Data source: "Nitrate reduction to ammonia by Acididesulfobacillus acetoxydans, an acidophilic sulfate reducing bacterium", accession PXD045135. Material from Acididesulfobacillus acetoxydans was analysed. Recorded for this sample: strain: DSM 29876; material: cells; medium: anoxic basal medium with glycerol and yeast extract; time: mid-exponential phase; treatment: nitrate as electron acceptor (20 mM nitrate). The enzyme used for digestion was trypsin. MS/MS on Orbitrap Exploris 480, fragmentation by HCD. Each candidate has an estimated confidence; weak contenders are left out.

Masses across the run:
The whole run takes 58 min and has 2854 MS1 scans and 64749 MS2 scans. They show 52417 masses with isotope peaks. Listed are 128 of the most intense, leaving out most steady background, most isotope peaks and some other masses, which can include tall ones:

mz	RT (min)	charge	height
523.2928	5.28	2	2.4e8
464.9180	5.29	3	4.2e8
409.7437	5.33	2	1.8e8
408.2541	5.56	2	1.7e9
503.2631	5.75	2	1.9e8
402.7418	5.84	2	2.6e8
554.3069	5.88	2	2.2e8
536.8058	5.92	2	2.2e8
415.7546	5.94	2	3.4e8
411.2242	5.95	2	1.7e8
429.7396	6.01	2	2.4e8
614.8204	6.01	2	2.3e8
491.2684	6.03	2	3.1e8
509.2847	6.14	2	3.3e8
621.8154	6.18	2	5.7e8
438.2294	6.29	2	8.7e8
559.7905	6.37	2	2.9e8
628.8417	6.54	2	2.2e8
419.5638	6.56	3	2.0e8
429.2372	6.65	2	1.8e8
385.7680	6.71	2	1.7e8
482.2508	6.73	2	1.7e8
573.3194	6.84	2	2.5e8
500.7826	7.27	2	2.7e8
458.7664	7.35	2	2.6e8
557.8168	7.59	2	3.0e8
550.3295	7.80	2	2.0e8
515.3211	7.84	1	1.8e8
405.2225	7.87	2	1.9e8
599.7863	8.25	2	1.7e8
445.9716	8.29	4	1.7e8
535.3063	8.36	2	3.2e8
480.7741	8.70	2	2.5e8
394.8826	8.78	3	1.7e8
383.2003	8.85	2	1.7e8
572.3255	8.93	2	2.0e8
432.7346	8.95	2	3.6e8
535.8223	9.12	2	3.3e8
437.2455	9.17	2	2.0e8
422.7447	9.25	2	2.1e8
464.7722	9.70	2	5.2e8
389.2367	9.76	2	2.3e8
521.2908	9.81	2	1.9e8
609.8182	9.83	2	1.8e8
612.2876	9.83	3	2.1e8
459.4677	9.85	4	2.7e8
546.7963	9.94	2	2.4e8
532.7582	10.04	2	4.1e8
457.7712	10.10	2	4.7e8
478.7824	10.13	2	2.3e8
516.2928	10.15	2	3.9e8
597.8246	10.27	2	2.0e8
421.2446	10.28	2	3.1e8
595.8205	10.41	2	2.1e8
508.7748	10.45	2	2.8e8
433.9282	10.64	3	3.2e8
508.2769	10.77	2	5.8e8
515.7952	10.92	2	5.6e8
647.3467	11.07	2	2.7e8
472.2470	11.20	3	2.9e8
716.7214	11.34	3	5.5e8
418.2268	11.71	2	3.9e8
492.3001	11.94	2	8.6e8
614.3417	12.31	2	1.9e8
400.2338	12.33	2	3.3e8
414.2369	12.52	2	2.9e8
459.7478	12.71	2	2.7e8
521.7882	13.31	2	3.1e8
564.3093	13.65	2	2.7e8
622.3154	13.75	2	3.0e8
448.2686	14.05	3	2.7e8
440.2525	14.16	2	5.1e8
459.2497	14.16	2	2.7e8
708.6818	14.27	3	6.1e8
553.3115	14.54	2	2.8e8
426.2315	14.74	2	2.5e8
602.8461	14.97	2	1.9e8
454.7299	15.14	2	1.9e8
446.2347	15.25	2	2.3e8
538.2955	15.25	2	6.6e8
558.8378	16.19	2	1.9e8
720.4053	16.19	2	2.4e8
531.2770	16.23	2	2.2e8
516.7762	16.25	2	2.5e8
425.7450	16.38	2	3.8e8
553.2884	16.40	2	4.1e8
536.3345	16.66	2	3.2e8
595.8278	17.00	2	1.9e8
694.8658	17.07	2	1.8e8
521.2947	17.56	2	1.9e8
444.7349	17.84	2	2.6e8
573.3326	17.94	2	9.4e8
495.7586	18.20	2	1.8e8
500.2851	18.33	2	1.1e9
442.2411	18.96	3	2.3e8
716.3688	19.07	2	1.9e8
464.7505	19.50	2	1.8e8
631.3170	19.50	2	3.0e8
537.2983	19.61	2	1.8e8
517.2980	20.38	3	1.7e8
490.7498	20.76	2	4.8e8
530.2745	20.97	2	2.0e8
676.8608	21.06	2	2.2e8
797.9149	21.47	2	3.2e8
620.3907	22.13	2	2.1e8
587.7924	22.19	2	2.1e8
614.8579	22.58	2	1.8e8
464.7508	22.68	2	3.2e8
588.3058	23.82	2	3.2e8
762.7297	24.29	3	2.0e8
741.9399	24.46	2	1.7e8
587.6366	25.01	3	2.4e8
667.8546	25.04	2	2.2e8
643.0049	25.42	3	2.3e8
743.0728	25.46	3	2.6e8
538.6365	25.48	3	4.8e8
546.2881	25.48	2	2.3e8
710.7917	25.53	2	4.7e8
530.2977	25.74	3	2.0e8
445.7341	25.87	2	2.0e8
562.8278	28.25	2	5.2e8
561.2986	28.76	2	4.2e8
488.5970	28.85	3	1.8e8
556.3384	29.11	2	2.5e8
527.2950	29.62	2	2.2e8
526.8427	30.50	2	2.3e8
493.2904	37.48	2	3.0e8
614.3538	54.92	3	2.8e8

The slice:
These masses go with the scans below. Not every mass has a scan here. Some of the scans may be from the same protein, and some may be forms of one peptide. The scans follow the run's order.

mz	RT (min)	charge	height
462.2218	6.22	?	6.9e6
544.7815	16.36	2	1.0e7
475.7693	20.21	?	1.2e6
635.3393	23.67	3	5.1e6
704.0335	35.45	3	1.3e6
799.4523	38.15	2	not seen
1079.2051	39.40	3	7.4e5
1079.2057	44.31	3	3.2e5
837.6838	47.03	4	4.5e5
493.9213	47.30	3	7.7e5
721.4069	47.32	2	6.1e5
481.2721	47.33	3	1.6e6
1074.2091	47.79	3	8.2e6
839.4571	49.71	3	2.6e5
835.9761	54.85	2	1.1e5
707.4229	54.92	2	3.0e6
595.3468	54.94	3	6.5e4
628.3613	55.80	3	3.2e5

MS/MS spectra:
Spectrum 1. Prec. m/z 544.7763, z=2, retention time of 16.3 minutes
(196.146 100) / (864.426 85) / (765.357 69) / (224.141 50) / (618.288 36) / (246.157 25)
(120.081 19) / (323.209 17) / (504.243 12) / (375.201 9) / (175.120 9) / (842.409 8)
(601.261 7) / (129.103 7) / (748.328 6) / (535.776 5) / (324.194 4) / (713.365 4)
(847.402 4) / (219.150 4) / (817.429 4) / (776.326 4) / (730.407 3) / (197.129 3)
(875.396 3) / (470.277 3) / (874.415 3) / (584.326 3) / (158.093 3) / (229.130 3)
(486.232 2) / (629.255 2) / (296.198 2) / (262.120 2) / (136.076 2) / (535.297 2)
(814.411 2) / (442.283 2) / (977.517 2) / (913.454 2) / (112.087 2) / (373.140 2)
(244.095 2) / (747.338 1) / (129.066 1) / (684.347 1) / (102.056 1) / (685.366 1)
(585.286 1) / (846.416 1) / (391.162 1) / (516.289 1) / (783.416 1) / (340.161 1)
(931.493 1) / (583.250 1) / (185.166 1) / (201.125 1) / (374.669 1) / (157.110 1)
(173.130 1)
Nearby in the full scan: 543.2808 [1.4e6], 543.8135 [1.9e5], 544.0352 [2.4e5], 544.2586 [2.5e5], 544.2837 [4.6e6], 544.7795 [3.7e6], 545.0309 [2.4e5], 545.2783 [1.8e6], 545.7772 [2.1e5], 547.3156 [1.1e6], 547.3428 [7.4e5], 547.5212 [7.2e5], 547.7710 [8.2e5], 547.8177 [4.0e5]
Top hit: [Gln->pyro-Glu]-QIVFNEEAR
Reliability: 0.99
From: Chaperonin GroEL (groEL, A0A8S0XW11)
Fragment ions: {"175.120": "y1", "246.157": "y2", "375.201": "y3", "504.243": "y4", "618.288": "y5", "765.357": "y6", "864.426": "y7", "977.517": "y8", "324.194": "b3", "157.110": "y1-H2O", "158.093": "y1-NH3", "229.130": "y2-NH3", "486.232": "y4-H2O", "601.261": "y5-NH3", "748.328": "y6-NH3", "374.669": "y6-NH3^2", "846.416": "y7-H2O", "847.402": "y7-NH3", "197.129": "a2", "296.198": "a3", "244.095": "internal NE", "262.120": "internal FN", "373.140": "internal NEE", "391.162": "internal FNE", "102.056": "Imm-E", "112.087": "Imm-R-NH3", "120.081": "Imm-F"}

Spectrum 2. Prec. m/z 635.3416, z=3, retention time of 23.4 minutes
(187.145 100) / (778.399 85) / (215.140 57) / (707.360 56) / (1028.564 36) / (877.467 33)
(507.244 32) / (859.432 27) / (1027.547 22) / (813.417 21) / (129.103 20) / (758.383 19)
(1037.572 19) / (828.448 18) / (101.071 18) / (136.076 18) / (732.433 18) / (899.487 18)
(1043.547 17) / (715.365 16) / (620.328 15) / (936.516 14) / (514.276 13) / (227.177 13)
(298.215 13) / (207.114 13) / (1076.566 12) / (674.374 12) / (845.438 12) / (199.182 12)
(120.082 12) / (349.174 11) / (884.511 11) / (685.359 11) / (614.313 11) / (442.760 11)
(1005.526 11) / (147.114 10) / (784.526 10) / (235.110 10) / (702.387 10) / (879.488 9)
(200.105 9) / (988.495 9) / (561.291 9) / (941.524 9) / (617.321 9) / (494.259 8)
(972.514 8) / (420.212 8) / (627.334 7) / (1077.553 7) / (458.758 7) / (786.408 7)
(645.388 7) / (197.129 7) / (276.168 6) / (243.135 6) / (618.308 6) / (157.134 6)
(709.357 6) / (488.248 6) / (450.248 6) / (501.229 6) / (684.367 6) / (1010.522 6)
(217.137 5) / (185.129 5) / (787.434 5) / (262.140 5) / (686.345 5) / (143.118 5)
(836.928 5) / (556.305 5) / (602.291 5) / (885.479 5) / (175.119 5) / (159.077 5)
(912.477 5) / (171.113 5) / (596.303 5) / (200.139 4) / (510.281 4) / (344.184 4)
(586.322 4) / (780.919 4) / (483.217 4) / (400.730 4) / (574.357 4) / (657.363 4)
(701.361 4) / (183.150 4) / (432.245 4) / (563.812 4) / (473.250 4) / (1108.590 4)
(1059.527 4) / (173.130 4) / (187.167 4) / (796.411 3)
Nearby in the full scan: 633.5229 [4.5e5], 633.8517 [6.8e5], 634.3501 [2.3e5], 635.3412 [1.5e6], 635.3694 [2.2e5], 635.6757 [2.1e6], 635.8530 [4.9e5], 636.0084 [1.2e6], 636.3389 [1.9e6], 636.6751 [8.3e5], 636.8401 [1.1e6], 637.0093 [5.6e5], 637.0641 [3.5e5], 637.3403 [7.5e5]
Top hit: TIEGKDAIAQVASISASDK
Reliability: 0.99
From: Chaperonin GroEL (groEL, A0A8S0XW11)
Fragment ions: {"147.114": "y1", "262.140": "y2", "349.174": "y3", "420.212": "y4", "507.244": "y5", "620.328": "y6", "707.360": "y7", "778.399": "y8", "877.467": "y9", "1005.526": "y10", "1076.566": "y11", "780.919": "y16^2", "845.438": "y17^2", "215.140": "b2", "344.184": "b3", "715.365": "b7", "828.448": "b8", "899.487": "b9", "450.248": "b9^2", "1027.547": "b10", "514.276": "b10^2", "563.812": "b11^2", "129.103": "y1-H2O", "988.495": "y10-NH3", "494.259": "y10-H2O^2", "586.322": "y12-H2O^2", "836.928": "y17-NH3^2", "197.129": "b2-H2O", "1010.522": "b10-NH3", "187.145": "a2", "143.118": "internal VA-CO", "157.134": "internal AI-CO", "159.077": "internal AS", "171.113": "internal VA", "185.129": "internal AI", "200.105": "internal AQ", "243.135": "internal IE", "101.071": "Imm-Q"}
Apparently also in the isolation window: YATGFSAATALAK (2+), giving b2 235.110, y6 574.357, y8 732.433, y10 936.516, y11 1037.572

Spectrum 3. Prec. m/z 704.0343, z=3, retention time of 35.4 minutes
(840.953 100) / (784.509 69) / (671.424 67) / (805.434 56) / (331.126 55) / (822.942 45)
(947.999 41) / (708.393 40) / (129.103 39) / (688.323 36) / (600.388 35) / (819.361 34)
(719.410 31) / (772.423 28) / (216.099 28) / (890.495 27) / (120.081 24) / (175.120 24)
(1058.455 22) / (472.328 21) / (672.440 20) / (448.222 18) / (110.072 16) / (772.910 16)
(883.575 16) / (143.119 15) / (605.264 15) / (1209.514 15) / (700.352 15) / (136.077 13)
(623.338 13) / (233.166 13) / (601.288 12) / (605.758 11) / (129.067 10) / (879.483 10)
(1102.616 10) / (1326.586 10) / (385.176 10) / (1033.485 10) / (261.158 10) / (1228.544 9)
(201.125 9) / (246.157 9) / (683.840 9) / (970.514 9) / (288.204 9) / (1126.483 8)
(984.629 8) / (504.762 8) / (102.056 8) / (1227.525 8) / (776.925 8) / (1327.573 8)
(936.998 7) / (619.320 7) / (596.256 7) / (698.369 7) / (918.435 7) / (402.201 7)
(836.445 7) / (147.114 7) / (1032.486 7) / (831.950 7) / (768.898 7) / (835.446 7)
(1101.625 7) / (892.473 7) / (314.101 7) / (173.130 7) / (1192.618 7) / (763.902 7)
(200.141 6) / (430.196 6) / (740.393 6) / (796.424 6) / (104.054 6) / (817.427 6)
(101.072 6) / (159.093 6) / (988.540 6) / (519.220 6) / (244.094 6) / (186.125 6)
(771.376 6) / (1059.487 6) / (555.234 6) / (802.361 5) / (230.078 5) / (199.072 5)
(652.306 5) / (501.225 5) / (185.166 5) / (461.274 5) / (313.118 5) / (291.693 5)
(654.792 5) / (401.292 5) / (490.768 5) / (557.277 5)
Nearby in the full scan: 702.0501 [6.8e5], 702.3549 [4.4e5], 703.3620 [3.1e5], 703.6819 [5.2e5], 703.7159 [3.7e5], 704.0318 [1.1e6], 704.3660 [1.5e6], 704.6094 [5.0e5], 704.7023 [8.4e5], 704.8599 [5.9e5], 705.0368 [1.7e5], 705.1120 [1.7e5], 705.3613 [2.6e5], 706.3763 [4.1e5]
Top hit: TNDVAGDGTTTATVLAQAIIR, carrying a sodium ion in place of a proton (+21.982 Da) at an undetermined site
Reliability: 0.90
From: Chaperonin GroEL (groEL, A0A8S0XW11)
Fragment ions: {"175.120": "y1", "288.204": "y2", "401.292": "y3", "472.328": "y4", "600.388": "y5", "671.424": "y6", "784.509": "y7", "883.575": "y8", "984.629": "y9", "776.925": "y15^2", "805.434": "y16^2", "840.953": "y17^2", "890.495": "y18^2", "947.999": "y19^2", "216.099": "b2", "331.126": "b3", "430.196": "b4", "1227.525": "b13", "1326.586": "b14", "796.424": "y16-H2O^2", "831.950": "y17-H2O^2", "199.072": "b2-NH3", "313.118": "b3-H2O", "314.101": "b3-NH3", "1209.514": "b13-H2O", "402.201": "a4", "129.067": "internal AG", "173.130": "internal TV-CO", "201.125": "internal TV", "230.078": "internal ND", "101.072": "Imm-Q"}

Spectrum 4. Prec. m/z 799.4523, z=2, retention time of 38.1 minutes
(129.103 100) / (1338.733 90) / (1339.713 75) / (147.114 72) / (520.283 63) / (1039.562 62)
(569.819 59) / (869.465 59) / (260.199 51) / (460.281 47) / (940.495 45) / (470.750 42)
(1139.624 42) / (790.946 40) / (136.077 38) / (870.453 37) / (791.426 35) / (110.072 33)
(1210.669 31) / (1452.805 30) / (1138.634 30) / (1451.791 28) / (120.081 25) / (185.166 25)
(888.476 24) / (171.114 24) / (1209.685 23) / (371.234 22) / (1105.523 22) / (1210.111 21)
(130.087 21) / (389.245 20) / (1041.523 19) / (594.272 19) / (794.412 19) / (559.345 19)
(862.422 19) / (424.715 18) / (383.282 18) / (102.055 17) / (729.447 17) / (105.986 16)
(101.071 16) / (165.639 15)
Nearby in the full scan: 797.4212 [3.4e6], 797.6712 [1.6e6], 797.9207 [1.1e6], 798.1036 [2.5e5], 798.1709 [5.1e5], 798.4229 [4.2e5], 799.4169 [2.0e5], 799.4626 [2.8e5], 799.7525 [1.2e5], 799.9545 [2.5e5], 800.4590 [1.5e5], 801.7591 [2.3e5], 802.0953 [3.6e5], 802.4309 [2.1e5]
Top hit: RGIEQAVDAVVAELK
Reliability: 0.99
From: Chaperonin GroEL (groEL, A0A8S0XW11)
Fragment ions: {"147.114": "y1", "260.199": "y2", "389.245": "y3", "460.281": "y4", "559.345": "y5", "869.465": "b8", "940.495": "b9", "470.750": "b9^2", "1039.562": "b10", "520.283": "b10^2", "1138.634": "b11", "569.819": "b11^2", "1451.791": "b14", "129.103": "y1-H2O", "130.087": "y1-NH3", "371.234": "y3-H2O", "790.946": "p-NH3^2", "171.114": "internal GI", "101.071": "Imm-Q", "102.055": "Imm-E", "1452.805": "b14 isotope"}

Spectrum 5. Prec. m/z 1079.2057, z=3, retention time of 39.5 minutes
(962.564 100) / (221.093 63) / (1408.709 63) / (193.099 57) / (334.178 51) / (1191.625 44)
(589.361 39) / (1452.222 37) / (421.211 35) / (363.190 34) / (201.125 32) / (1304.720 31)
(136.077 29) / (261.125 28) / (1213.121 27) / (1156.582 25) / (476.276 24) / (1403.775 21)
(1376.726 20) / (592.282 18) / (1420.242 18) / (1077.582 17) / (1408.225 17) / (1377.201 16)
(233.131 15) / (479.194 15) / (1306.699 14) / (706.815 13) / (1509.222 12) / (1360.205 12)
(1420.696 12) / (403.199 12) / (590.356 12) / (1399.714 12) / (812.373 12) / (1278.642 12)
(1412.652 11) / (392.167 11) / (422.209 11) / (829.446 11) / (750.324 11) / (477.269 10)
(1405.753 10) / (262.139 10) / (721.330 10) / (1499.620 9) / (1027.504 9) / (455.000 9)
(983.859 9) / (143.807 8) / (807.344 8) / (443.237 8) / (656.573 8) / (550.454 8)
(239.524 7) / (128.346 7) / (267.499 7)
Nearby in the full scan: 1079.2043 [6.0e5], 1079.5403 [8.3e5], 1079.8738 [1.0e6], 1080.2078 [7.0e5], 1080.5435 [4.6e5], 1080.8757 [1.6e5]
Top hit: GYISPYMITDTDKM[Oxidation]EAVLNDPYILITDK
Reliability: 0.80
Lower-ranked matches: GYISPYM[Oxidation]ITDTDKMEAVLNDPYILITDK, probability 0.10
From: Chaperonin GroEL (groEL, A0A8S0XW11)
Fragment ions (top candidate): {"262.139": "y2", "363.190": "y3", "476.276": "y4", "589.361": "y5", "962.564": "y8", "1077.582": "y9", "1191.625": "y10", "1304.720": "y11", "1403.775": "y12", "1408.225": "y24^2", "221.093": "b2", "334.178": "b3", "421.211": "b4", "812.373": "b7", "403.199": "b4-H2O", "193.099": "a2", "201.125": "internal IS", "233.131": "internal PY-CO", "261.125": "internal PY", "392.167": "internal PYM", "721.330": "internal PYMITD", "136.077": "Imm-Y"}

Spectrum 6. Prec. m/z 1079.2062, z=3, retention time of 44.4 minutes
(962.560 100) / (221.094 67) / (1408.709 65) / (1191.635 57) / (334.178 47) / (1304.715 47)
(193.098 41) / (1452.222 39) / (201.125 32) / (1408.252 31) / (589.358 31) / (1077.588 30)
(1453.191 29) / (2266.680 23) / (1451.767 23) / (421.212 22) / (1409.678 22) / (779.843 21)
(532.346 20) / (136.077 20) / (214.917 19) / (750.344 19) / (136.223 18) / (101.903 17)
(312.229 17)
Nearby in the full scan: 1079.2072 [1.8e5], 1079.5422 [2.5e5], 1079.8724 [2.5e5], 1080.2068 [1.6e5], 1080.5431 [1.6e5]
Top hit: GYISPYM[Oxidation]ITDTDKMEAVLNDPYILITDK
Reliability: 0.50
Lower-ranked matches: GYISPYMITDTDKM[Oxidation]EAVLNDPYILITDK, probability 0.40
From: Chaperonin GroEL (groEL, A0A8S0XW11)
Fragment ions (top candidate): {"589.358": "y5", "962.560": "y8", "1077.588": "y9", "1191.635": "y10", "1304.715": "y11", "221.094": "b2", "334.178": "b3", "421.212": "b4", "193.098": "a2", "201.125": "internal IS", "136.077": "Imm-Y"}

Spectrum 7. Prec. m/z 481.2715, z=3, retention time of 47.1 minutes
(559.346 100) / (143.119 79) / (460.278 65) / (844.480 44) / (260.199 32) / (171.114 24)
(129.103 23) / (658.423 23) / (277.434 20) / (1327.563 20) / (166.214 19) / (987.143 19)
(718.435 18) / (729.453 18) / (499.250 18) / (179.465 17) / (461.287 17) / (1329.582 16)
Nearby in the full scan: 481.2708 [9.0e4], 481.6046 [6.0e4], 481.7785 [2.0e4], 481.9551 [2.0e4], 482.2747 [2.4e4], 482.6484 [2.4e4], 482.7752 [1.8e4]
Relative to scan 4, the neutral mass is about 156.10 Da lighter. The peaks in common include that scan's y2, y4 and y5.
Top hit: GIEQAVDAVVAELK
Reliability: 0.99
From: Chaperonin GroEL (groEL, A0A8S0XW11)
Fragment ions: {"260.199": "y2", "460.278": "y4", "559.346": "y5", "658.423": "y6", "729.453": "y7", "844.480": "y8", "171.114": "b2", "499.250": "b5", "129.103": "y1-H2O", "143.119": "a2"}

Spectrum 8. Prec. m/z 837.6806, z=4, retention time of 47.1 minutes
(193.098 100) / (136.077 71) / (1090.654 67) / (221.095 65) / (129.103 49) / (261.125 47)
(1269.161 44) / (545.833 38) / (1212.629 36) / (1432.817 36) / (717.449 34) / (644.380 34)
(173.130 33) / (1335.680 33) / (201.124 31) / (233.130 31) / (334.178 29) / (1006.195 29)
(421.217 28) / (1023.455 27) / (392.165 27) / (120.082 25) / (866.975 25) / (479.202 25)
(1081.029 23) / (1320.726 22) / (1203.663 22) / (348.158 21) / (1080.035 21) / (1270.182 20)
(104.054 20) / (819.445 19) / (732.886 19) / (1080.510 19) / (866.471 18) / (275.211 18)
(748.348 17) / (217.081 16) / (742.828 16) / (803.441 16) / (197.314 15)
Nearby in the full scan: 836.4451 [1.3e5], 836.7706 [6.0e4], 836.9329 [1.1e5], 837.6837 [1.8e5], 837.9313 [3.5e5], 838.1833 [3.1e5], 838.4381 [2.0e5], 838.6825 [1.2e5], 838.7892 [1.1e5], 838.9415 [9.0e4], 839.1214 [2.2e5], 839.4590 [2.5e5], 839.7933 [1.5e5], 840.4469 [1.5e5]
Top hit: GYISPYMITDTDKMEAVLNDPYILITDKK
Reliability: 0.90
From: Chaperonin GroEL (groEL, A0A8S0XW11)
Fragment ions: {"275.211": "y2", "717.449": "y6", "1090.654": "y9", "545.833": "y9^2", "1432.817": "y12", "866.471": "y15^2", "221.095": "b2", "334.178": "b3", "421.217": "b4", "129.103": "y1-H2O", "193.098": "a2", "348.158": "internal SPY", "392.165": "internal PYM", "479.202": "internal SPYM", "104.054": "Imm-M", "136.077": "Imm-Y", "866.975": "y15^2 isotope"}

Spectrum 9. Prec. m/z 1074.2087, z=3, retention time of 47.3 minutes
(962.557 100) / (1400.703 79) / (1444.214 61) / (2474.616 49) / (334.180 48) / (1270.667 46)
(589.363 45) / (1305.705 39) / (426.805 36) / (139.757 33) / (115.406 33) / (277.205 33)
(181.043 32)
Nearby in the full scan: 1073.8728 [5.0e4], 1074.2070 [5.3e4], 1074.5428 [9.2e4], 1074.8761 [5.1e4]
Top hit: GYISPYMITDTDKMEAVLN[Deamidated]DPYILITDK
Reliability: 0.55
From: Chaperonin GroEL (groEL, A0A8S0XW11), if the peptide is right
Fragment ions: {"589.363": "y5", "962.557": "y8", "1305.705": "y11", "1400.703": "y24^2", "1444.214": "y25^2", "334.180": "b3"}

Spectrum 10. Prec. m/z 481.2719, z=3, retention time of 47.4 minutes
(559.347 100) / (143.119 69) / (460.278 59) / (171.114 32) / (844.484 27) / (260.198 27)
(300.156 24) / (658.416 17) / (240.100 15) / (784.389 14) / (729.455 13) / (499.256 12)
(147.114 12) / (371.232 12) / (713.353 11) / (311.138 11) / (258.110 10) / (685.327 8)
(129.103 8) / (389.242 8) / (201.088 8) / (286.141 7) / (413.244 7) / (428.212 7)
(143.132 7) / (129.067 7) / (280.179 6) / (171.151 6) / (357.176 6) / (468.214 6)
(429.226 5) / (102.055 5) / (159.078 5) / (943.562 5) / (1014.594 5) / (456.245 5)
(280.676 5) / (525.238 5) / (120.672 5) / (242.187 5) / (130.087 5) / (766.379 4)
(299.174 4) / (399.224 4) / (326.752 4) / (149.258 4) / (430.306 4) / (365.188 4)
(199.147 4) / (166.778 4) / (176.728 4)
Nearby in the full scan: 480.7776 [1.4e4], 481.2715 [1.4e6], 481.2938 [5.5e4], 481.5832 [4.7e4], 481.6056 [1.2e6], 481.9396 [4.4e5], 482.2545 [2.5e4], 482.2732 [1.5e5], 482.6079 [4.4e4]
Same precursor as scan 7 and at about the same time. Recurring here: scan 7's b2, b5, y2, y4, y5, y6, y7 and y8.
Top hit: GIEQAVDAVVAELK
Reliability: 0.99
From: Chaperonin GroEL (groEL, A0A8S0XW11)
Fragment ions: {"147.114": "y1", "260.198": "y2", "389.242": "y3", "460.278": "y4", "559.347": "y5", "280.179": "y5^2", "658.416": "y6", "729.455": "y7", "844.484": "y8", "943.562": "y9", "1014.594": "y10", "171.114": "b2", "300.156": "b3", "428.212": "b4", "499.256": "b5", "713.353": "b7", "784.389": "b8", "129.103": "y1-H2O", "130.087": "y1-NH3", "242.187": "y2-H2O", "371.232": "y3-H2O", "766.379": "b8-H2O", "143.119": "a2", "171.151": "internal VV-CO", "199.147": "internal VV", "201.088": "internal AE", "240.100": "internal EQ-H2O", "258.110": "internal EQ", "286.141": "internal AVD", "299.174": "internal QAV", "399.224": "internal VVAE", "413.244": "internal VAEL", "102.055": "Imm-E"}

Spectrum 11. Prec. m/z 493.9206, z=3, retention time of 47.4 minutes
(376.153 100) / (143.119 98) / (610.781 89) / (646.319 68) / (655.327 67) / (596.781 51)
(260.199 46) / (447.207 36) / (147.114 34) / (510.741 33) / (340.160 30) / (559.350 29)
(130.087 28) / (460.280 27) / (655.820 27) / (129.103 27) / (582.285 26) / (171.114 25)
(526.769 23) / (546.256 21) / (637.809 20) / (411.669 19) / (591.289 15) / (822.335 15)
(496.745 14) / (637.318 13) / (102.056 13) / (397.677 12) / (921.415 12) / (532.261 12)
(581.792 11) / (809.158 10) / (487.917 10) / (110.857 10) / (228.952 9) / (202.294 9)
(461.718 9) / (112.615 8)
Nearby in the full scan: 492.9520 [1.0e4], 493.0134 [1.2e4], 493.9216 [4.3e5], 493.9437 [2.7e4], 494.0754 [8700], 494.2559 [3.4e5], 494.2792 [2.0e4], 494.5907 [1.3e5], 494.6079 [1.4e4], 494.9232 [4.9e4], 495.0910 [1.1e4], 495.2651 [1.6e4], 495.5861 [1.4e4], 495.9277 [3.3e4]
Against scan 10, this peptide measures about 37.95 Da heavier. Recurring here: scan 10's b2, y1, y2, y4 and y5. Moved by the same mass: that scan's b8 to 822.335.
Top hit: GIEQAVDAVVAELK with a calcium ion in place of two protons (+37.947 Da); the site is not settled
Reliability: 0.90
From: Chaperonin GroEL (groEL, A0A8S0XW11)
Fragment ions: {"147.114": "y1", "260.199": "y2", "460.280": "y4", "559.350": "y5", "526.769": "y10^2", "655.327": "y12^2", "171.114": "b2", "822.335": "b8", "921.415": "b9", "129.103": "y1-H2O", "130.087": "y1-NH3", "581.792": "y11-H2O^2", "582.285": "y11-NH3^2", "646.319": "y12-H2O^2", "143.119": "a2", "487.917": "p-H2O^3", "102.056": "Imm-E"}

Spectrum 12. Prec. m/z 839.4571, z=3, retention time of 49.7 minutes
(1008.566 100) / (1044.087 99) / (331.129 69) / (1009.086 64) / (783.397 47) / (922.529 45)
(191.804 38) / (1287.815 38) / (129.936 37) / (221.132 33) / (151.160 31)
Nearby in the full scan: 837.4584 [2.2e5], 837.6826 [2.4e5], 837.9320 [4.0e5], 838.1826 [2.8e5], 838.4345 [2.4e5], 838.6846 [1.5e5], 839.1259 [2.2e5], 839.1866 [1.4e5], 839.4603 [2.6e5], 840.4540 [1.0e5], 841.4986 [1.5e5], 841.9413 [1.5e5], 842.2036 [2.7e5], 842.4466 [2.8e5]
Top hit: TNDVAGDGTTTATVLAQ[Deamidated]AIIREGLK
Reliability: 0.35
Lower-ranked matches: TNDVAGDGTTTATVLAQAIIREGLK with an M+1 precursor, probability 0.10
From: Chaperonin GroEL (groEL, A0A8S0XW11), if the peptide is right
Fragment ions (top candidate): {"922.529": "y18^2", "1008.566": "y20^2", "1044.087": "y21^2", "331.129": "b3"}

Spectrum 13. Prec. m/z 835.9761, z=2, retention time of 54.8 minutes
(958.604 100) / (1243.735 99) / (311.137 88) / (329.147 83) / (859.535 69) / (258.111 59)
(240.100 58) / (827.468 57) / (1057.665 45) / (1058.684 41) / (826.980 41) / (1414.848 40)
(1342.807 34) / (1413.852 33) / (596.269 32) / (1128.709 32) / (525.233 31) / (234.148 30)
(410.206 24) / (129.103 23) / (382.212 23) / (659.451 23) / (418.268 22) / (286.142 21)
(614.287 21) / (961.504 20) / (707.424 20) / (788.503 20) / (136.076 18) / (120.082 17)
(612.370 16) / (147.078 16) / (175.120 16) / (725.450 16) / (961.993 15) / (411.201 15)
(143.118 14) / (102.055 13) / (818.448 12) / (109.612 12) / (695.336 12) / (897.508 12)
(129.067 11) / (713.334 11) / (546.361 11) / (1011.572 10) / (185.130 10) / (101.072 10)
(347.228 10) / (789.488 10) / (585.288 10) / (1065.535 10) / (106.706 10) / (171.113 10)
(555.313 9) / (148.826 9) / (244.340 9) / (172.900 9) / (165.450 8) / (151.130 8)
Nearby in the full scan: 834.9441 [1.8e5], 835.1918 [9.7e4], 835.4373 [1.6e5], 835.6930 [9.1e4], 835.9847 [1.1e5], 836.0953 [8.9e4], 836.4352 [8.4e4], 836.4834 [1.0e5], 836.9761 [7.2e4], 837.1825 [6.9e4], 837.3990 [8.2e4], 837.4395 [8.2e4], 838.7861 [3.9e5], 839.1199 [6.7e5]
Top hit: EQAVDAVVAELKAISK
Reliability: 0.99
From: Chaperonin GroEL (groEL, A0A8S0XW11)
Fragment ions: {"234.148": "y2", "347.228": "y3", "418.268": "y4", "546.361": "y5", "659.451": "y6", "788.503": "y7", "859.535": "y8", "958.604": "y9", "1057.665": "y10", "1128.709": "y11", "1243.735": "y12", "1342.807": "y13", "1413.852": "y14", "707.424": "y14^2", "258.111": "b2", "329.147": "b3", "614.287": "b6", "129.103": "y1-H2O", "240.100": "b2-H2O", "311.137": "b3-H2O", "410.206": "b4-H2O", "525.233": "b5-H2O", "596.269": "b6-H2O", "695.336": "b7-H2O", "102.055": "a1", "826.980": "p-H2O^2", "827.468": "p-NH3^2", "143.118": "internal AV-CO", "171.113": "internal AV", "185.130": "internal AI", "286.142": "internal AVD", "101.072": "Imm-Q", "1414.848": "y14 isotope"}

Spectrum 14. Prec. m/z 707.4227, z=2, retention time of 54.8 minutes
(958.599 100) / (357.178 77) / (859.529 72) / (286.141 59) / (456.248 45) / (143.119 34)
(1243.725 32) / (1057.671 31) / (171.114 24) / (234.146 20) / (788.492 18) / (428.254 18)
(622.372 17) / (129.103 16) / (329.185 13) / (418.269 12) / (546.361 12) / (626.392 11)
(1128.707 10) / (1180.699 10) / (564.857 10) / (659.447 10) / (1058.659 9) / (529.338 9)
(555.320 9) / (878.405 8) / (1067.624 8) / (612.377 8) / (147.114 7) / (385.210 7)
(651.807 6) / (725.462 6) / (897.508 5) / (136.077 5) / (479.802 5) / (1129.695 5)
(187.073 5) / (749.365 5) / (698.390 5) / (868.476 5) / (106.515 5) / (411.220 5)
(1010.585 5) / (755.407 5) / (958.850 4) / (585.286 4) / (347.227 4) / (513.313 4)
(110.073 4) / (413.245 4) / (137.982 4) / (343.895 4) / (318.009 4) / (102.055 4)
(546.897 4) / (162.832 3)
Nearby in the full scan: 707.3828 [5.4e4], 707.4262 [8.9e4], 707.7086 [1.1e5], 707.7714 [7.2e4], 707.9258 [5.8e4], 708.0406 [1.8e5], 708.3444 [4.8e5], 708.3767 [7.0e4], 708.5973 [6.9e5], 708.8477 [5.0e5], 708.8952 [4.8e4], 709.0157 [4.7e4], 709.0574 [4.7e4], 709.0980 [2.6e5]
Compared with scan 13, the neutral mass is about 257.11 Da lighter. The peaks in common include that scan's y5, y6, y7, y8, y9, y10, y11 and y12. Moved by the same mass: that scan's b6 to 357.178 (b4 here).
Top hit: AVDAVVAELKAISK
Reliability: 0.99
From: Chaperonin GroEL (groEL, A0A8S0XW11)
Fragment ions: {"147.114": "y1", "234.146": "y2", "347.227": "y3", "418.269": "y4", "546.361": "y5", "659.447": "y6", "788.492": "y7", "859.529": "y8", "958.599": "y9", "479.802": "y9^2", "1057.671": "y10", "529.338": "y10^2", "1128.707": "y11", "564.857": "y11^2", "1243.725": "y12", "622.372": "y12^2", "171.114": "b2", "286.141": "b3", "357.178": "b4", "456.248": "b5", "555.320": "b6", "868.476": "b9", "1067.624": "b11", "1180.699": "b12", "129.103": "y1-H2O", "143.119": "a2", "329.185": "a4", "428.254": "a5", "187.073": "internal DA", "385.210": "internal VDAV", "413.245": "internal VAEL", "102.055": "Imm-E"}

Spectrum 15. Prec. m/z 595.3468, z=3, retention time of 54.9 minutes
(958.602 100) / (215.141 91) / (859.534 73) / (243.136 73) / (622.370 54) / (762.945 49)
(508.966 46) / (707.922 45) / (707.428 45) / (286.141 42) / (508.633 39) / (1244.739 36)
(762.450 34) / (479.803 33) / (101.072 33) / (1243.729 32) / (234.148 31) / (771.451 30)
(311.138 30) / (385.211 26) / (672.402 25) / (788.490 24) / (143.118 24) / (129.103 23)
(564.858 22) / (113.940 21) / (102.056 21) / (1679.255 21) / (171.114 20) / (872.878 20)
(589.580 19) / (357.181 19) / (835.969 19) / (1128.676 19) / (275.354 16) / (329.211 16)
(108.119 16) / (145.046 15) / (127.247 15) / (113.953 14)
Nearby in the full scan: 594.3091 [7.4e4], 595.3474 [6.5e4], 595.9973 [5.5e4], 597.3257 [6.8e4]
Against scan 13, the neutral mass is about 113.08 Da heavier. Recurring here: that scan's y2, y7, y8, y9, y12 and y14^2.
Top hit: IEQAVDAVVAELKAISK
Reliability: 0.99
From: Chaperonin GroEL (groEL, A0A8S0XW11)
Fragment ions: {"234.148": "y2", "788.490": "y7", "859.534": "y8", "958.602": "y9", "479.803": "y9^2", "564.858": "y11^2", "1243.729": "y12", "622.370": "y12^2", "707.428": "y14^2", "771.451": "y15^2", "835.969": "y16^2", "243.136": "b2", "129.103": "y1-H2O", "762.450": "y15-H2O^2", "762.945": "y15-NH3^2", "215.141": "a2", "143.118": "internal AV-CO", "171.114": "internal AV", "286.141": "internal AVD", "357.181": "internal AVDA", "385.211": "internal VDAV", "101.072": "Imm-Q", "102.056": "Imm-E", "1244.739": "y12 isotope"}

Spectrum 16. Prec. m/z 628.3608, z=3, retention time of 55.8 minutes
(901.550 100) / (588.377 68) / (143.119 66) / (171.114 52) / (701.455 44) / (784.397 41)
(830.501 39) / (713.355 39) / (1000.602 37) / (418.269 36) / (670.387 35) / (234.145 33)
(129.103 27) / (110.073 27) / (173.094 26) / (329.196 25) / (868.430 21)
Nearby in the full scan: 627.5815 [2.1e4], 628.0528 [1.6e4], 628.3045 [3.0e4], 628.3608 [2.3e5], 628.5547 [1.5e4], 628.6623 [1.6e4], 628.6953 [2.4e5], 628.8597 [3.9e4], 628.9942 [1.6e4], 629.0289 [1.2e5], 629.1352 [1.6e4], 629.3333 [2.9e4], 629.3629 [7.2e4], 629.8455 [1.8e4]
Relative to scan 10, this peptide measures about 441.27 Da heavier. Recurring here: scan 10's b2, b7 and b8. Moved by the same mass: scan 10's y1 to 588.377 (y5 here), y2 to 701.455 (y6 here), y3 to 830.501 (y7 here), y4 to 901.550 (y8 here), y5 to 1000.602 (y9 here).
Top hit: GIEQAVDAVVAELK[Acetyl]AISK
Reliability: 0.99
From: Chaperonin GroEL (groEL, A0A8S0XW11)
Fragment ions: {"234.145": "y2", "418.269": "y4", "588.377": "y5", "701.455": "y6", "830.501": "y7", "901.550": "y8", "1000.602": "y9", "171.114": "b2", "713.355": "b7", "784.397": "b8", "129.103": "y1-H2O", "143.119": "a2"}

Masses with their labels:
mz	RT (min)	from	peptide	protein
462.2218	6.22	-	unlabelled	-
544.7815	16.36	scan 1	[Gln->pyro-Glu]-QIVFNEEAR	groEL
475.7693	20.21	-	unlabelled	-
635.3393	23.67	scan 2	TIEGKDAIAQVASISASDK	groEL
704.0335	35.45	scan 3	TNDVAGDGTTTATVLAQAIIR + a sodium ion in place of a proton (+21.982 Da) (site open)	groEL
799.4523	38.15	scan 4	RGIEQAVDAVVAELK	groEL
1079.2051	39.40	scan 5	GYISPYMITDTDKM[Oxidation]EAVLNDPYILITDK (site uncertain)	groEL
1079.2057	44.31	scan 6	GYISPYM[Oxidation]ITDTDKMEAVLNDPYILITDK (site uncertain)	groEL
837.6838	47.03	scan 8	GYISPYMITDTDKMEAVLNDPYILITDKK	groEL
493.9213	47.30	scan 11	GIEQAVDAVVAELK and a calcium ion in place of two protons (+37.947 Da), position not fixed by the fragments	groEL
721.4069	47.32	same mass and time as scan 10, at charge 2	GIEQAVDAVVAELK	groEL
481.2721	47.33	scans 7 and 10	GIEQAVDAVVAELK	groEL
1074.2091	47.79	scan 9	GYISPYMITDTDKMEAVLN[Deamidated]DPYILITDK (uncertain)	groEL, if the peptide is right
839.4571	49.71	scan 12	TNDVAGDGTTTATVLAQ[Deamidated]AIIREGLK (only a guess)	groEL, if the peptide is right
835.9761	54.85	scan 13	EQAVDAVVAELKAISK	groEL
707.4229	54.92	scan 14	AVDAVVAELKAISK	groEL
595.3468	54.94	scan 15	IEQAVDAVVAELKAISK	groEL
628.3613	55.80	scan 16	GIEQAVDAVVAELK[Acetyl]AISK	groEL

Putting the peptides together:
- Scans 1, 2, 3, 4, 5, 6, 7, 8, 10, 11, 13, 14, 15 and 16: 11 peptides of Chaperonin GroEL (groEL, A0A8S0XW11). These scans cover residues 4-12, 80-100, 117-154 and 196-224 of its 546 residues. Scans 9 and 12 may belong here too.